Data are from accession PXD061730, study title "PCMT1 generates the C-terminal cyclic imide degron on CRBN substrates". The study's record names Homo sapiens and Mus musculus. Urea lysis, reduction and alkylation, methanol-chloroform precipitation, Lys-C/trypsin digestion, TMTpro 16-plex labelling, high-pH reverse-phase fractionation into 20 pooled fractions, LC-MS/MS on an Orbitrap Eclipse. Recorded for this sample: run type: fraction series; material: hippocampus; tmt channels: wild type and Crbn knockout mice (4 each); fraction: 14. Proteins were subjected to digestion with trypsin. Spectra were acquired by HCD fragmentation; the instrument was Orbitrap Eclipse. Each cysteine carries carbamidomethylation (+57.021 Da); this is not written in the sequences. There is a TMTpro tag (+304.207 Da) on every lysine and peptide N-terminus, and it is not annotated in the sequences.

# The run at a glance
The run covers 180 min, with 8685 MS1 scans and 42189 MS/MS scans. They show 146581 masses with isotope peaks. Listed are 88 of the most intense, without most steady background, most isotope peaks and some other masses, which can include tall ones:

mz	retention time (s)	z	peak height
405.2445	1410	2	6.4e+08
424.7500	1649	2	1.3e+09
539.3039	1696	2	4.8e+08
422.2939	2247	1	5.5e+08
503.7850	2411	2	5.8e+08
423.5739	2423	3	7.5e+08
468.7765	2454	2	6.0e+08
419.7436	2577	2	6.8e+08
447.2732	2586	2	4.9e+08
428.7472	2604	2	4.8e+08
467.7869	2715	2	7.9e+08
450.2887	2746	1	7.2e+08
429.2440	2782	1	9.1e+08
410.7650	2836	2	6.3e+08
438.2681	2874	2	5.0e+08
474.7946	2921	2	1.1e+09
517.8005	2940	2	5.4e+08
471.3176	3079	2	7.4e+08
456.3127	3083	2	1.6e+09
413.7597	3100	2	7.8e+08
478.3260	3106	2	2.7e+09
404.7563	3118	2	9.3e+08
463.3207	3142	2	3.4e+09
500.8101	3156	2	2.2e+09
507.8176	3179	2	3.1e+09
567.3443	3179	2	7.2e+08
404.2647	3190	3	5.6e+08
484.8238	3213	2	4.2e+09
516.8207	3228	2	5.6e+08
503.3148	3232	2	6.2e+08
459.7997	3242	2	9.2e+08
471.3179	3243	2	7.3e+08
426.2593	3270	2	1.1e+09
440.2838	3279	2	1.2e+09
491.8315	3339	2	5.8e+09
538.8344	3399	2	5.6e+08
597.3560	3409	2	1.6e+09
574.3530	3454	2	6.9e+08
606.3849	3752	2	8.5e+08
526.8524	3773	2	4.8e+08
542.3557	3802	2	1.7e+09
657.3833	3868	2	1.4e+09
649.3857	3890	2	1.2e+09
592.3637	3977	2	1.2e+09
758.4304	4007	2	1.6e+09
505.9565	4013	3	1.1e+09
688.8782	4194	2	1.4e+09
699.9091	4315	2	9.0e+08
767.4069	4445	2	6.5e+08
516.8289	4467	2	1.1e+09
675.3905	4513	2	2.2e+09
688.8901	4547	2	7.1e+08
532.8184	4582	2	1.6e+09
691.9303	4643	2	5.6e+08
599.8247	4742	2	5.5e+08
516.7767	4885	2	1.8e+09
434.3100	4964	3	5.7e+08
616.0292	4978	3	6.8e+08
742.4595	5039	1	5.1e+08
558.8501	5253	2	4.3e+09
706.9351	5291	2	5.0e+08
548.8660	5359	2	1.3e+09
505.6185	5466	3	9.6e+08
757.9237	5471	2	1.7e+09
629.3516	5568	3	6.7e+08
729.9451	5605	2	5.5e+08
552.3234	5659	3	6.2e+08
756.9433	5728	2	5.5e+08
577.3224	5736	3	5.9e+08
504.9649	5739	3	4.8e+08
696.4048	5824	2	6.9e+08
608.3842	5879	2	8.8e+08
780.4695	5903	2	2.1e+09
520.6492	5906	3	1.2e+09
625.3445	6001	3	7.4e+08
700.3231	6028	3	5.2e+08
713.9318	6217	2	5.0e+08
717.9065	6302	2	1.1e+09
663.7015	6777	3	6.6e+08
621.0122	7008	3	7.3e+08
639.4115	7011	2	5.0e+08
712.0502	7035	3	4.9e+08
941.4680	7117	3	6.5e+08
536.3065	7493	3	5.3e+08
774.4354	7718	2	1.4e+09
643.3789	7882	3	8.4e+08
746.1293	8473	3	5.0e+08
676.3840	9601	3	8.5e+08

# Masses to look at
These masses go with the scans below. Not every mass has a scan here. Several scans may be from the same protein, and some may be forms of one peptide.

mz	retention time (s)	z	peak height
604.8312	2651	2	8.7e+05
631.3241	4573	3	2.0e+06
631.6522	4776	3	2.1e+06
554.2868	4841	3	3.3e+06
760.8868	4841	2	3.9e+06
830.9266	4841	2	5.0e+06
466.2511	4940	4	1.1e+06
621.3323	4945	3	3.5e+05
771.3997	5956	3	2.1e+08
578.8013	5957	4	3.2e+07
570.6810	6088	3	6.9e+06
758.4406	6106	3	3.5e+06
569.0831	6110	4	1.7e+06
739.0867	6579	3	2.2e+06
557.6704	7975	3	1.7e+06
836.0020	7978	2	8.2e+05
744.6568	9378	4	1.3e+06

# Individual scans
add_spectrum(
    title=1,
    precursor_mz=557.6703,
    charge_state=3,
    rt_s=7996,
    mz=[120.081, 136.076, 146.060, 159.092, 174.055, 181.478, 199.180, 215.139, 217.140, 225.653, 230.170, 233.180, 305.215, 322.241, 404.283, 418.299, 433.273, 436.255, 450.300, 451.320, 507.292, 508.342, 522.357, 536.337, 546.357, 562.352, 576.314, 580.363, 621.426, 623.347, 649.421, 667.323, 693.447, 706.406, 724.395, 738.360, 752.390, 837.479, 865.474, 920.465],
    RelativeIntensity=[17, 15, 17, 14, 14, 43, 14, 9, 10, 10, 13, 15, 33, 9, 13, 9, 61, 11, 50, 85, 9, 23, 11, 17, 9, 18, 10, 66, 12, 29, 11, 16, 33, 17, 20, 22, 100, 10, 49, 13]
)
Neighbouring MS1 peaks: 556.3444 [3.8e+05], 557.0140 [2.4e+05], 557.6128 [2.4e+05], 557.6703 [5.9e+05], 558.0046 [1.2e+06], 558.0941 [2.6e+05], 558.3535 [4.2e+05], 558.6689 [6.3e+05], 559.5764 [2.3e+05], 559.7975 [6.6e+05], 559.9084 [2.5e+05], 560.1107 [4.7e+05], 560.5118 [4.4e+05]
Fragment assignments: 451.32 y1 +K, 580.36 y2 +E, 693.45 y3 +L, 433.27 b1 +Q, 623.35 b2 +W(+3.99), 752.39 b3 +E, 865.47 b4 +L, 562.35 y2-H2O, 724.40 a3, 837.48 a4, 159.09 imm. W, 305.22 whole tag
Proposed sequence: QW(+3.99)ELLLEK
Confidence in the match: fairly high
Protein: Spectrin alpha chain, non-erythrocytic 1 (Sptan1, P16546)

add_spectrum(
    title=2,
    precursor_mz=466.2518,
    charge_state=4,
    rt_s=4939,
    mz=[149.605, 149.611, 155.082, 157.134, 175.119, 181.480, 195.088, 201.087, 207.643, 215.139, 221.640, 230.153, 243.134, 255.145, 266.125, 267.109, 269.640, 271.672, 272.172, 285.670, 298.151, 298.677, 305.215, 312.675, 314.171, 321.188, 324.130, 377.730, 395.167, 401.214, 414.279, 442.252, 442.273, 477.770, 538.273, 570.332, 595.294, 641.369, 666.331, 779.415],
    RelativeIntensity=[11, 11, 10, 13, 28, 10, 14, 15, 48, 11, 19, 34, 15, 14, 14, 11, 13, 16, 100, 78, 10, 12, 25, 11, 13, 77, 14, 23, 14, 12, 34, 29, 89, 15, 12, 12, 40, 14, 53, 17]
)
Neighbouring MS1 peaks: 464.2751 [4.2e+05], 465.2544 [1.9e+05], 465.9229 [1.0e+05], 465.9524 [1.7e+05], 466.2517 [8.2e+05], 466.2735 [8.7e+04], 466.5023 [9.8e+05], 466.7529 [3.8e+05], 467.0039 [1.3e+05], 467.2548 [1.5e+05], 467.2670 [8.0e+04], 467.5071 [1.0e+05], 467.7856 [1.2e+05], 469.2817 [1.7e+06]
Fragment assignments: 175.12 y1 +R, 272.17 y2 +P, 401.21 y3 +E, 538.27 y4 +H, 269.64 y4^2, 595.29 y5 +G, 298.15 y5^2, 666.33 y6 +A, 779.42 y7 +I, 442.27 b1 +H, 221.64 b1^2, 570.33 b2 +Q, 285.67 b2^2, 641.37 b3 +A, 321.19 b3^2, 377.73 b4^2 +L, 442.25 b5^2 +Q(+0.98), 477.77 b6^2 +A, 255.15 y2-NH3, 312.68 b3-NH3^2, 414.28 a1, 195.09 int GH, 201.09 int Q(+0.98)A, 215.14 int LQ(+0.98)-CO, 243.13 int LQ(+0.98), 266.13 int AGH, 267.11 int HE, 314.17 int ALQ(+0.98), 324.13 int GHE, 395.17 int AGHE, 305.22 whole tag
Proposed sequence: HQALQ(+0.98)AEIAGHEPR
Confidence in the match: high
Protein: Spectrin alpha chain, non-erythrocytic 1 (Sptan1, P16546)

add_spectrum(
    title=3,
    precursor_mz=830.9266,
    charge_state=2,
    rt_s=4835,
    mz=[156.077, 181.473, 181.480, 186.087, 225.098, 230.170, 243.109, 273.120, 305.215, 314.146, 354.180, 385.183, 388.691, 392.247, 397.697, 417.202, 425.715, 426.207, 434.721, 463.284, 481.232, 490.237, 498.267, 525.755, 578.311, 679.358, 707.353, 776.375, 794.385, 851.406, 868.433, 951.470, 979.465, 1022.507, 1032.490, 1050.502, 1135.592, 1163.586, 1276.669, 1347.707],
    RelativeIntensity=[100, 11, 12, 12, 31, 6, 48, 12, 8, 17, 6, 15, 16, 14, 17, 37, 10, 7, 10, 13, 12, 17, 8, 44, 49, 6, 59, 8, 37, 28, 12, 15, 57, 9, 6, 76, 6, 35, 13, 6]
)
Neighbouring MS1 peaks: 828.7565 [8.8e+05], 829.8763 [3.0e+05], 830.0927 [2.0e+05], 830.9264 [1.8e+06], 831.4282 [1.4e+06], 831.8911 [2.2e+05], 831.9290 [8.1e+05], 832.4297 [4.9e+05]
Fragment assignments: 156.08 y1 +H, 243.11 y2 +S, 314.15 y3 +A, 385.18 y4 +A, 498.27 y5 +L, 392.25 b1 +S, 463.28 b2 +A, 578.31 b3 +D, 707.35 b4 +E, 794.39 b5 +S, 851.41 b6 +G, 979.47 b7 +Q, 1050.50 b8 +A, 1163.59 b9 +L, 1276.67 b10 +L, 1347.71 b11 +A, 225.10 y2-H2O, 776.38 b5-H2O, 1032.49 b8-H2O, 679.36 a4, 951.47 a7, 1022.51 a8, 1135.59 a9, 186.09 int GQ, 273.12 int SGQ, 305.22 whole tag
Proposed sequence: SADESGQALLAASH
Confidence in the match: high
Protein: Spectrin alpha chain, non-erythrocytic 1 (Sptan1, P16546)

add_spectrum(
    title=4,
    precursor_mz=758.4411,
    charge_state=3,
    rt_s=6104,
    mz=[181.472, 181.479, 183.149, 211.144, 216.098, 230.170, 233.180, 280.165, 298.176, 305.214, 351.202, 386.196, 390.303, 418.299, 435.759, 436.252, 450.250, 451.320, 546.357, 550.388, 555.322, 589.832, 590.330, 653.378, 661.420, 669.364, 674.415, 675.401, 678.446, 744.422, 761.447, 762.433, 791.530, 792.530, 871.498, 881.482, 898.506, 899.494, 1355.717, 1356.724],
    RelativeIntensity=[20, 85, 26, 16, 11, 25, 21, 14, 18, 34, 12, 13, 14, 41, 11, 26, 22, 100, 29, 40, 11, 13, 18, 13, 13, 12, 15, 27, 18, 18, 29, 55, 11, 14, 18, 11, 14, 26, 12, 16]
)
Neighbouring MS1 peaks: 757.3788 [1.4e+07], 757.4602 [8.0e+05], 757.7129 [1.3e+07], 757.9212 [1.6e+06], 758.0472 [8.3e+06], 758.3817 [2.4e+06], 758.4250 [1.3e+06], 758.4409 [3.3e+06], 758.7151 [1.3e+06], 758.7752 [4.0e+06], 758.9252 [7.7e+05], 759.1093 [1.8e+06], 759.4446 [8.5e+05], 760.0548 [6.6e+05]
Fragment assignments: 451.32 y1 +K, 550.39 y2 +V, 678.45 y3 +Q, 791.53 y4 +I, 418.30 b1 +L, 546.36 b2 +Q, 675.40 b3 +Q(+0.98), 762.43 b4 +S, 899.49 b5 +H, 450.25 b5^2, 555.32 b7^2 +PL, 661.42 y3-NH3, 744.42 b4-H2O, 881.48 b5-H2O, 589.83 b8-H2O^2, 390.30 a1, 871.50 a5, 183.15 int PL-CO, 211.14 int PL, 216.10 int SQ, 280.17 int PLS-H2O, 298.18 int PLS, 305.21 whole tag, 590.33 b8-H2O^2 iso1
Proposed sequence: LQQ(+0.98)SHPLSASQIQVK
Confidence in the match: fairly high
Protein: Spectrin alpha chain, non-erythrocytic 1 (Sptan1, P16546)

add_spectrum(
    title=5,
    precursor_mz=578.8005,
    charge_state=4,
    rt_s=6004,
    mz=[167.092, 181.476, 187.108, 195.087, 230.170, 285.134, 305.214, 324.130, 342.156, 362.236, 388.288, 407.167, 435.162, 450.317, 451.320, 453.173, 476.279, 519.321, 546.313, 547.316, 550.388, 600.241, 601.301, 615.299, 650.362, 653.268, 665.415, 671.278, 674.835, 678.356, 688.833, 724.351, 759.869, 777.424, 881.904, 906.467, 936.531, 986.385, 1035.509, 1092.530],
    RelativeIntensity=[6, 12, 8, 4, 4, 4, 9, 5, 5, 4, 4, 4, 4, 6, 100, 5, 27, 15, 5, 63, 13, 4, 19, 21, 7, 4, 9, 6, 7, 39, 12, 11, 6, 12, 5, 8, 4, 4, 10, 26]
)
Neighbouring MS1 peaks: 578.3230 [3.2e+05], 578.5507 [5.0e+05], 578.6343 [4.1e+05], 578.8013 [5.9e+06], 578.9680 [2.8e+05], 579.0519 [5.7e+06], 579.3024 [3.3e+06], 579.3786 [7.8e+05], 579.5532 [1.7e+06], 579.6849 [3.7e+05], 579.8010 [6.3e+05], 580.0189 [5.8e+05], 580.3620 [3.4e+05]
Fragment assignments: 451.32 y1 +K, 550.39 y2 +V, 665.42 y3 +D, 936.53 y6 +AAE, 362.24 b1 +G, 476.28 b2 +N, 547.32 b3 +A, 678.36 b4 +M, 777.42 b5 +V, 906.47 b6 +E, 1035.51 b7 +E, 1092.53 b8 +G, 615.30 b9^2 +H, 688.83 b10^2 +F, 724.35 b11^2 +A, 759.87 b12^2 +A, 881.90 b14^2 +ED, 519.32 a3, 650.36 a4, 167.09 int GH-CO, 195.09 int GH, 285.13 int HF, 324.13 int EGH, 342.16 int GHF, 453.17 int EEGH, 305.21 whole tag
Proposed sequence: GNAMVEEGHFAAEDVK
Confidence in the match: high
Protein: Spectrin alpha chain, non-erythrocytic 1 (Sptan1, P16546)

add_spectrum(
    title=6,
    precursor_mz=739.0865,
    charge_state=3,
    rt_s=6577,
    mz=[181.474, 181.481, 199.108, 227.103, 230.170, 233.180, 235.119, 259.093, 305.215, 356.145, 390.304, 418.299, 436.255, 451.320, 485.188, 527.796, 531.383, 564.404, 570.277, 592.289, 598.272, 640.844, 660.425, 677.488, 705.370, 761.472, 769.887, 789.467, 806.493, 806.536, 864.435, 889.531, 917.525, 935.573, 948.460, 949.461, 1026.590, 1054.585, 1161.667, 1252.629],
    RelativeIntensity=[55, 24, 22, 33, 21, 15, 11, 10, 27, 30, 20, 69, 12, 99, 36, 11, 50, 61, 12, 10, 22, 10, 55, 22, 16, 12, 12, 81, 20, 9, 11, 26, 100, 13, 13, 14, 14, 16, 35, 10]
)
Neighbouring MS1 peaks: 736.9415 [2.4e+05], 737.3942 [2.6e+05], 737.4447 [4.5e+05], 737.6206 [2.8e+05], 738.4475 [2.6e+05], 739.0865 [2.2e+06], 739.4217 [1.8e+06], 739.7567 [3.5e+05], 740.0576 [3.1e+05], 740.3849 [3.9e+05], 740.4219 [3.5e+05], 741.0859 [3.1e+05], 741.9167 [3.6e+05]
Fragment assignments: 451.32 y1 +K, 564.40 y2 +I, 677.49 y3 +L, 806.54 y4 +E, 935.57 y5 +E, 1161.67 y7 +PE, 418.30 b1 +L, 531.38 b2 +I, 660.43 b3 +Q(+0.98), 789.47 b4 +E, 917.53 b5 +Q, 1054.59 b6 +H, 527.80 b6^2, 640.84 b8^2 +PE, 705.37 b9^2 +E, 769.89 b10^2 +E, 390.30 a1, 761.47 a4, 889.53 a5, 1026.59 a6, 199.11 int PE-CO, 227.10 int PE, 235.12 int HP, 259.09 int Q(+0.98)E, 356.15 int PEE, 485.19 int PEEE, 598.27 int PEEEL, 305.22 whole tag
Proposed sequence: LIQ(+0.98)EQHPEEELIK
Confidence in the match: high
Protein: Spectrin alpha chain, non-erythrocytic 1 (Sptan1, P16546)

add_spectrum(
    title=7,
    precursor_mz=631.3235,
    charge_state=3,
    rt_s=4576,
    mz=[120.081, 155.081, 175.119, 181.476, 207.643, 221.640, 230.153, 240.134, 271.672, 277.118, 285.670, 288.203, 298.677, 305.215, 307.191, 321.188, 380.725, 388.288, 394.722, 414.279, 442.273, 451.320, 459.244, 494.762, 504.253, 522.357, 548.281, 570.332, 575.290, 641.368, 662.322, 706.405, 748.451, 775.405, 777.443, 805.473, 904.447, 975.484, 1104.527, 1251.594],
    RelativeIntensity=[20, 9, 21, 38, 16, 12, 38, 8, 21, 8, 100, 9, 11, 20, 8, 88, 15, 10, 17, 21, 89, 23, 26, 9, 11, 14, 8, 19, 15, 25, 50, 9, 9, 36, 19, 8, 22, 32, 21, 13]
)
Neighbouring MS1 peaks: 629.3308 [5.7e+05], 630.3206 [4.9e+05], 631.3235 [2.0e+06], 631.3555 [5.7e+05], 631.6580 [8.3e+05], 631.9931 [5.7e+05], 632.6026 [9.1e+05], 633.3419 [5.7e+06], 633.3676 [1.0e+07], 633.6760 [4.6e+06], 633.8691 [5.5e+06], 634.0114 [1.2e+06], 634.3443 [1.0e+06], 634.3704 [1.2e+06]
Fragment assignments: 175.12 y1 +R, 504.25 y4 +NQS, 575.29 y5 +A, 662.32 y6 +S, 775.41 y7 +L, 904.45 y8 +E, 975.48 y9 +A, 1104.53 y10 +E, 1251.59 y11 +F, 442.27 b1 +H, 221.64 b1^2, 570.33 b2 +Q, 285.67 b2^2, 641.37 b3 +A, 321.19 b3^2, 394.72 b4^2 +F, 459.24 b5^2 +E, 494.76 b6^2 +A, 414.28 a1, 277.12 int FE, 120.08 imm. F, 305.22 whole tag
Proposed sequence: HQAFEAELSANQSR
Confidence in the match: high
Protein: Spectrin alpha chain, non-erythrocytic 1 (Sptan1, P16546)

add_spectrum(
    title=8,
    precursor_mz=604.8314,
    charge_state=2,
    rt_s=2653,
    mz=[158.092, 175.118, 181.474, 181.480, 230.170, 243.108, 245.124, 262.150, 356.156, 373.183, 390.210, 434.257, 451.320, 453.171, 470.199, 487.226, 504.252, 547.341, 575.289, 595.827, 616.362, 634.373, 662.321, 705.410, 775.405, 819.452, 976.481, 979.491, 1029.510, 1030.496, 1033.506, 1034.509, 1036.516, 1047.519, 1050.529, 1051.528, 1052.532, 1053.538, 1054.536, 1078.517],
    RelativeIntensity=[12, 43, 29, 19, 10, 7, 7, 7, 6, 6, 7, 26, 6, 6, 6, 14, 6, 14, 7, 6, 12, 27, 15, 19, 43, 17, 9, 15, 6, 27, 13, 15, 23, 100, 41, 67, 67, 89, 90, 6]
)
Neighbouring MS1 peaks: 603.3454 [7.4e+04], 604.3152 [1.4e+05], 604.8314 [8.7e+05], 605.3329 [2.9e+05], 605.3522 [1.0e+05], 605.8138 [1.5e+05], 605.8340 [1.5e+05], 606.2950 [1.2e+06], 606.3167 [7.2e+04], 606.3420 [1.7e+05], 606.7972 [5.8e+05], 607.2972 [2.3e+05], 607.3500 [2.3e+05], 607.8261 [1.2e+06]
Compared with scan 7, the neutral mass is about 683.30 Da lighter. The peaks in common include that scan's y1, y4, y5, y6 and y7.
Fragment assignments: 175.12 y1 +R, 262.15 y2 +S, 390.21 y3 +Q, 504.25 y4 +N, 575.29 y5 +A, 662.32 y6 +S, 775.41 y7 +L, 434.26 b1 +E, 547.34 b2 +L, 634.37 b3 +S, 705.41 b4 +A, 819.45 b5 +N, 158.09 y1-NH3, 245.12 y2-NH3, 373.18 y3-NH3, 487.23 y4-NH3, 616.36 b3-H2O, 595.83 precursor-H2O^2
Proposed sequence: ELSANQSR
Confidence in the match: high
Protein: Spectrin alpha chain, non-erythrocytic 1 (Sptan1, P16546)

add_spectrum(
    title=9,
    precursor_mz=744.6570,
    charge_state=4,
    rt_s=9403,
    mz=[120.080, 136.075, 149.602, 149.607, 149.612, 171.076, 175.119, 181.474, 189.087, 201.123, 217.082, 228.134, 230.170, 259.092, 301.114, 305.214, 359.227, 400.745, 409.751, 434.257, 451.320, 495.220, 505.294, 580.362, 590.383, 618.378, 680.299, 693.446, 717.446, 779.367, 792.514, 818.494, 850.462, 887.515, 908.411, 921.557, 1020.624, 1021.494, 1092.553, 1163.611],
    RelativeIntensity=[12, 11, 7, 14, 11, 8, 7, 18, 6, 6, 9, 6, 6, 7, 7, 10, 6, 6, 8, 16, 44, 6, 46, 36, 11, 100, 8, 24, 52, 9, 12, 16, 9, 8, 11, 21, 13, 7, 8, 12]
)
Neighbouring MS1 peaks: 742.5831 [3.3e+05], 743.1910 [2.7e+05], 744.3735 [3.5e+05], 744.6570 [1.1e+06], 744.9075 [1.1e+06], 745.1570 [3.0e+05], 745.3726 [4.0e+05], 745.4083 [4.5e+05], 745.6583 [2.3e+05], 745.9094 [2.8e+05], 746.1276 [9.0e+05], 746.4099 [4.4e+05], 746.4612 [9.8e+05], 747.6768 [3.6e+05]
Fragment assignments: 451.32 y1 +K, 580.36 y2 +Q(+0.98), 693.45 y3 +L, 792.51 y4 +V, 921.56 y5 +E, 1020.62 y6 +V, 850.46 y12^2, 434.26 b1 +E, 505.29 b2 +A, 618.38 b3 +I, 717.45 b4 +V, 818.49 b5 +T, 1163.61 b8 +SEE, 1092.55 b17^2, 887.52 b6-H2O, 590.38 a3, 171.08 int TS-H2O, 189.09 int TS, 201.12 int VT, 217.08 int SE, 259.09 int EE, 301.11 int GQD, 495.22 int DLEH, 305.21 whole tag
Proposed sequence: EAIVTSEELGQDLEHVEVLQ(+0.98)K
Confidence in the match: high
Protein: Spectrin alpha chain, non-erythrocytic 1 (Sptan1, P16546)

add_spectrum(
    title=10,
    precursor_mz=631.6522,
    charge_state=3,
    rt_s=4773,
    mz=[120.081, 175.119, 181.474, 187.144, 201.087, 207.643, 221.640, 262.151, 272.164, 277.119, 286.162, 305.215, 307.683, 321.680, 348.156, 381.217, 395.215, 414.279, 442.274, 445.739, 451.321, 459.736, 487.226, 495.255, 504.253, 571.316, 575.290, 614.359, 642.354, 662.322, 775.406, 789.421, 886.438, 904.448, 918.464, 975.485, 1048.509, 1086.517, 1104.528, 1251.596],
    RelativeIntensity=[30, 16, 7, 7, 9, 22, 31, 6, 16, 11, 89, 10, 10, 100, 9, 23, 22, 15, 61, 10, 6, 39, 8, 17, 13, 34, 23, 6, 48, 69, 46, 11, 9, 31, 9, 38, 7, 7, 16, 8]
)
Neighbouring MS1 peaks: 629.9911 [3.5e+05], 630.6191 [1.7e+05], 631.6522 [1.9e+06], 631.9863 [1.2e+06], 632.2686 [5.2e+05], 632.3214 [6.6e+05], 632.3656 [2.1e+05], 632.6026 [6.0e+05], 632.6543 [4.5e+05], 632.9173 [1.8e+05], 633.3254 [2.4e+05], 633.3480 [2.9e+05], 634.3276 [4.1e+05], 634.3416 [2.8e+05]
Compared with scan 7, this peptide measures about 0.99 Da heavier. Recurring here: scan 7's y4, y5, y6, y7, y8, y9, y10 and y11. Shifted by that mass, divided by the ion's charge: scan 7's b2 to 571.32, b2^2 to 286.16, b3 to 642.35, b3^2 to 321.68, b4^2 to 395.22.
Fragment assignments: 175.12 y1 +R, 262.15 y2 +S, 504.25 y4 +NQ, 575.29 y5 +A, 662.32 y6 +S, 775.41 y7 +L, 904.45 y8 +E, 975.49 y9 +A, 1104.53 y10 +E, 1251.60 y11 +F, 442.27 b1 +H, 221.64 b1^2, 571.32 b2 +Q(+0.98), 286.16 b2^2, 642.35 b3 +A, 321.68 b3^2, 789.42 b4 +F, 395.22 b4^2, 918.46 b5 +E, 459.74 b5^2, 495.26 b6^2 +A, 487.23 y4-NH3, 886.44 y8-H2O, 1086.52 y10-H2O, 414.28 a1, 614.36 a3, 201.09 int Q(+0.98)A, 277.12 int FE, 348.16 int Q(+0.98)AF, 120.08 imm. F, 305.22 whole tag
Proposed sequence: HQ(+0.98)AFEAELSANQSR
Confidence in the match: high
Protein: Spectrin alpha chain, non-erythrocytic 1 (Sptan1, P16546)

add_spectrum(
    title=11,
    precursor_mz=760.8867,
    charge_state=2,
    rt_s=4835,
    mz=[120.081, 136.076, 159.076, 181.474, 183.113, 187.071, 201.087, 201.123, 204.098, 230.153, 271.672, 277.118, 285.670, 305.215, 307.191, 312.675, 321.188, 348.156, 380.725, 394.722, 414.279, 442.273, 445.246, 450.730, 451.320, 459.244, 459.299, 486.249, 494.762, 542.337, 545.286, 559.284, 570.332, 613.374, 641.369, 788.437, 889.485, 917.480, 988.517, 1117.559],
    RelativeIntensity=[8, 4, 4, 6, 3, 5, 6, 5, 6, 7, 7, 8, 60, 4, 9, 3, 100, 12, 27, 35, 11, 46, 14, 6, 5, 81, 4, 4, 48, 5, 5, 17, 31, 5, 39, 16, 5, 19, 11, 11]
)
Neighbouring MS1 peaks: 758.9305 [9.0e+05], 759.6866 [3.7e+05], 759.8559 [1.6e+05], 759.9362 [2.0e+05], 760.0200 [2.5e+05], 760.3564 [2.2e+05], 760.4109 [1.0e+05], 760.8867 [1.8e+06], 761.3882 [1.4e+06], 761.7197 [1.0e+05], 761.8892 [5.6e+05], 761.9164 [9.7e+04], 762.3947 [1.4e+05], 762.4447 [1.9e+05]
Compared with scan 7, the neutral mass is about 371.19 Da lighter. Recurring here: scan 7's b1, b2, b3, b5^2 and b6^2. Shifted by that mass: that scan's y5 to 204.10 (y2 here).
Fragment assignments: 204.10 y2 +AN, 442.27 b1 +H, 570.33 b2 +Q, 641.37 b3 +A, 788.44 b4 +F, 917.48 b5 +E, 459.24 b5^2, 988.52 b6 +A, 494.76 b6^2, 1117.56 b7 +E, 559.28 b7^2, 187.07 y2-NH3, 450.73 b5-NH3^2, 486.25 b6-NH3^2, 414.28 a1, 542.34 a2, 613.37 a3, 889.49 a5, 159.08 int SA, 183.11 int LS-H2O, 201.09 int EA, 201.12 int LS, 277.12 int FE, 348.16 int AFE, 120.08 imm. F, 305.22 whole tag
Proposed sequence: HQAFEAELSAN
Confidence in the match: high
Protein: Spectrin alpha chain, non-erythrocytic 1 (Sptan1, P16546)

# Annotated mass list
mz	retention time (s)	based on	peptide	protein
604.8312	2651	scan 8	ELSANQSR	Sptan1
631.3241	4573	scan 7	HQAFEAELSANQSR	Sptan1
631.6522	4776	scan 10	HQ(+0.98)AFEAELSANQSR	Sptan1
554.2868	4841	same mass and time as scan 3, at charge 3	SADESGQALLAASH	Sptan1
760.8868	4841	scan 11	HQAFEAELSAN	Sptan1
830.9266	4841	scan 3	SADESGQALLAASH	Sptan1
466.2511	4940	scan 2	HQALQ(+0.98)AEIAGHEPR	Sptan1
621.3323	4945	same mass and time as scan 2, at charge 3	HQALQ(+0.98)AEIAGHEPR	Sptan1
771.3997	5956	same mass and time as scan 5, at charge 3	GNAMVEEGHFAAEDVK	Sptan1
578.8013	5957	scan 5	GNAMVEEGHFAAEDVK	Sptan1
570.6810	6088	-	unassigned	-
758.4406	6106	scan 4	LQQ(+0.98)SHPLSASQIQVK	Sptan1
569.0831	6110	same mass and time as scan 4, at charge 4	LQQ(+0.98)SHPLSASQIQVK	Sptan1
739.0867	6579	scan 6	LIQ(+0.98)EQHPEEELIK	Sptan1
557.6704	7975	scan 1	QW(+3.99)ELLLEK	Sptan1
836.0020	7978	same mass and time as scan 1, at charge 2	QW(+3.99)ELLLEK	Sptan1
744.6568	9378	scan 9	EAIVTSEELGQDLEHVEVLQ(+0.98)K	Sptan1

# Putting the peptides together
- Scans 1, 2, 3, 4, 5, 6, 7, 8, 9, 10 and 11: 10 peptides of Spectrin alpha chain, non-erythrocytic 1 (Sptan1, P16546). These scans cover residues 130-137, 169-189, 215-227, 321-335, 419-432, 614-627, 826-839 and 847-862 of its 2472 residues.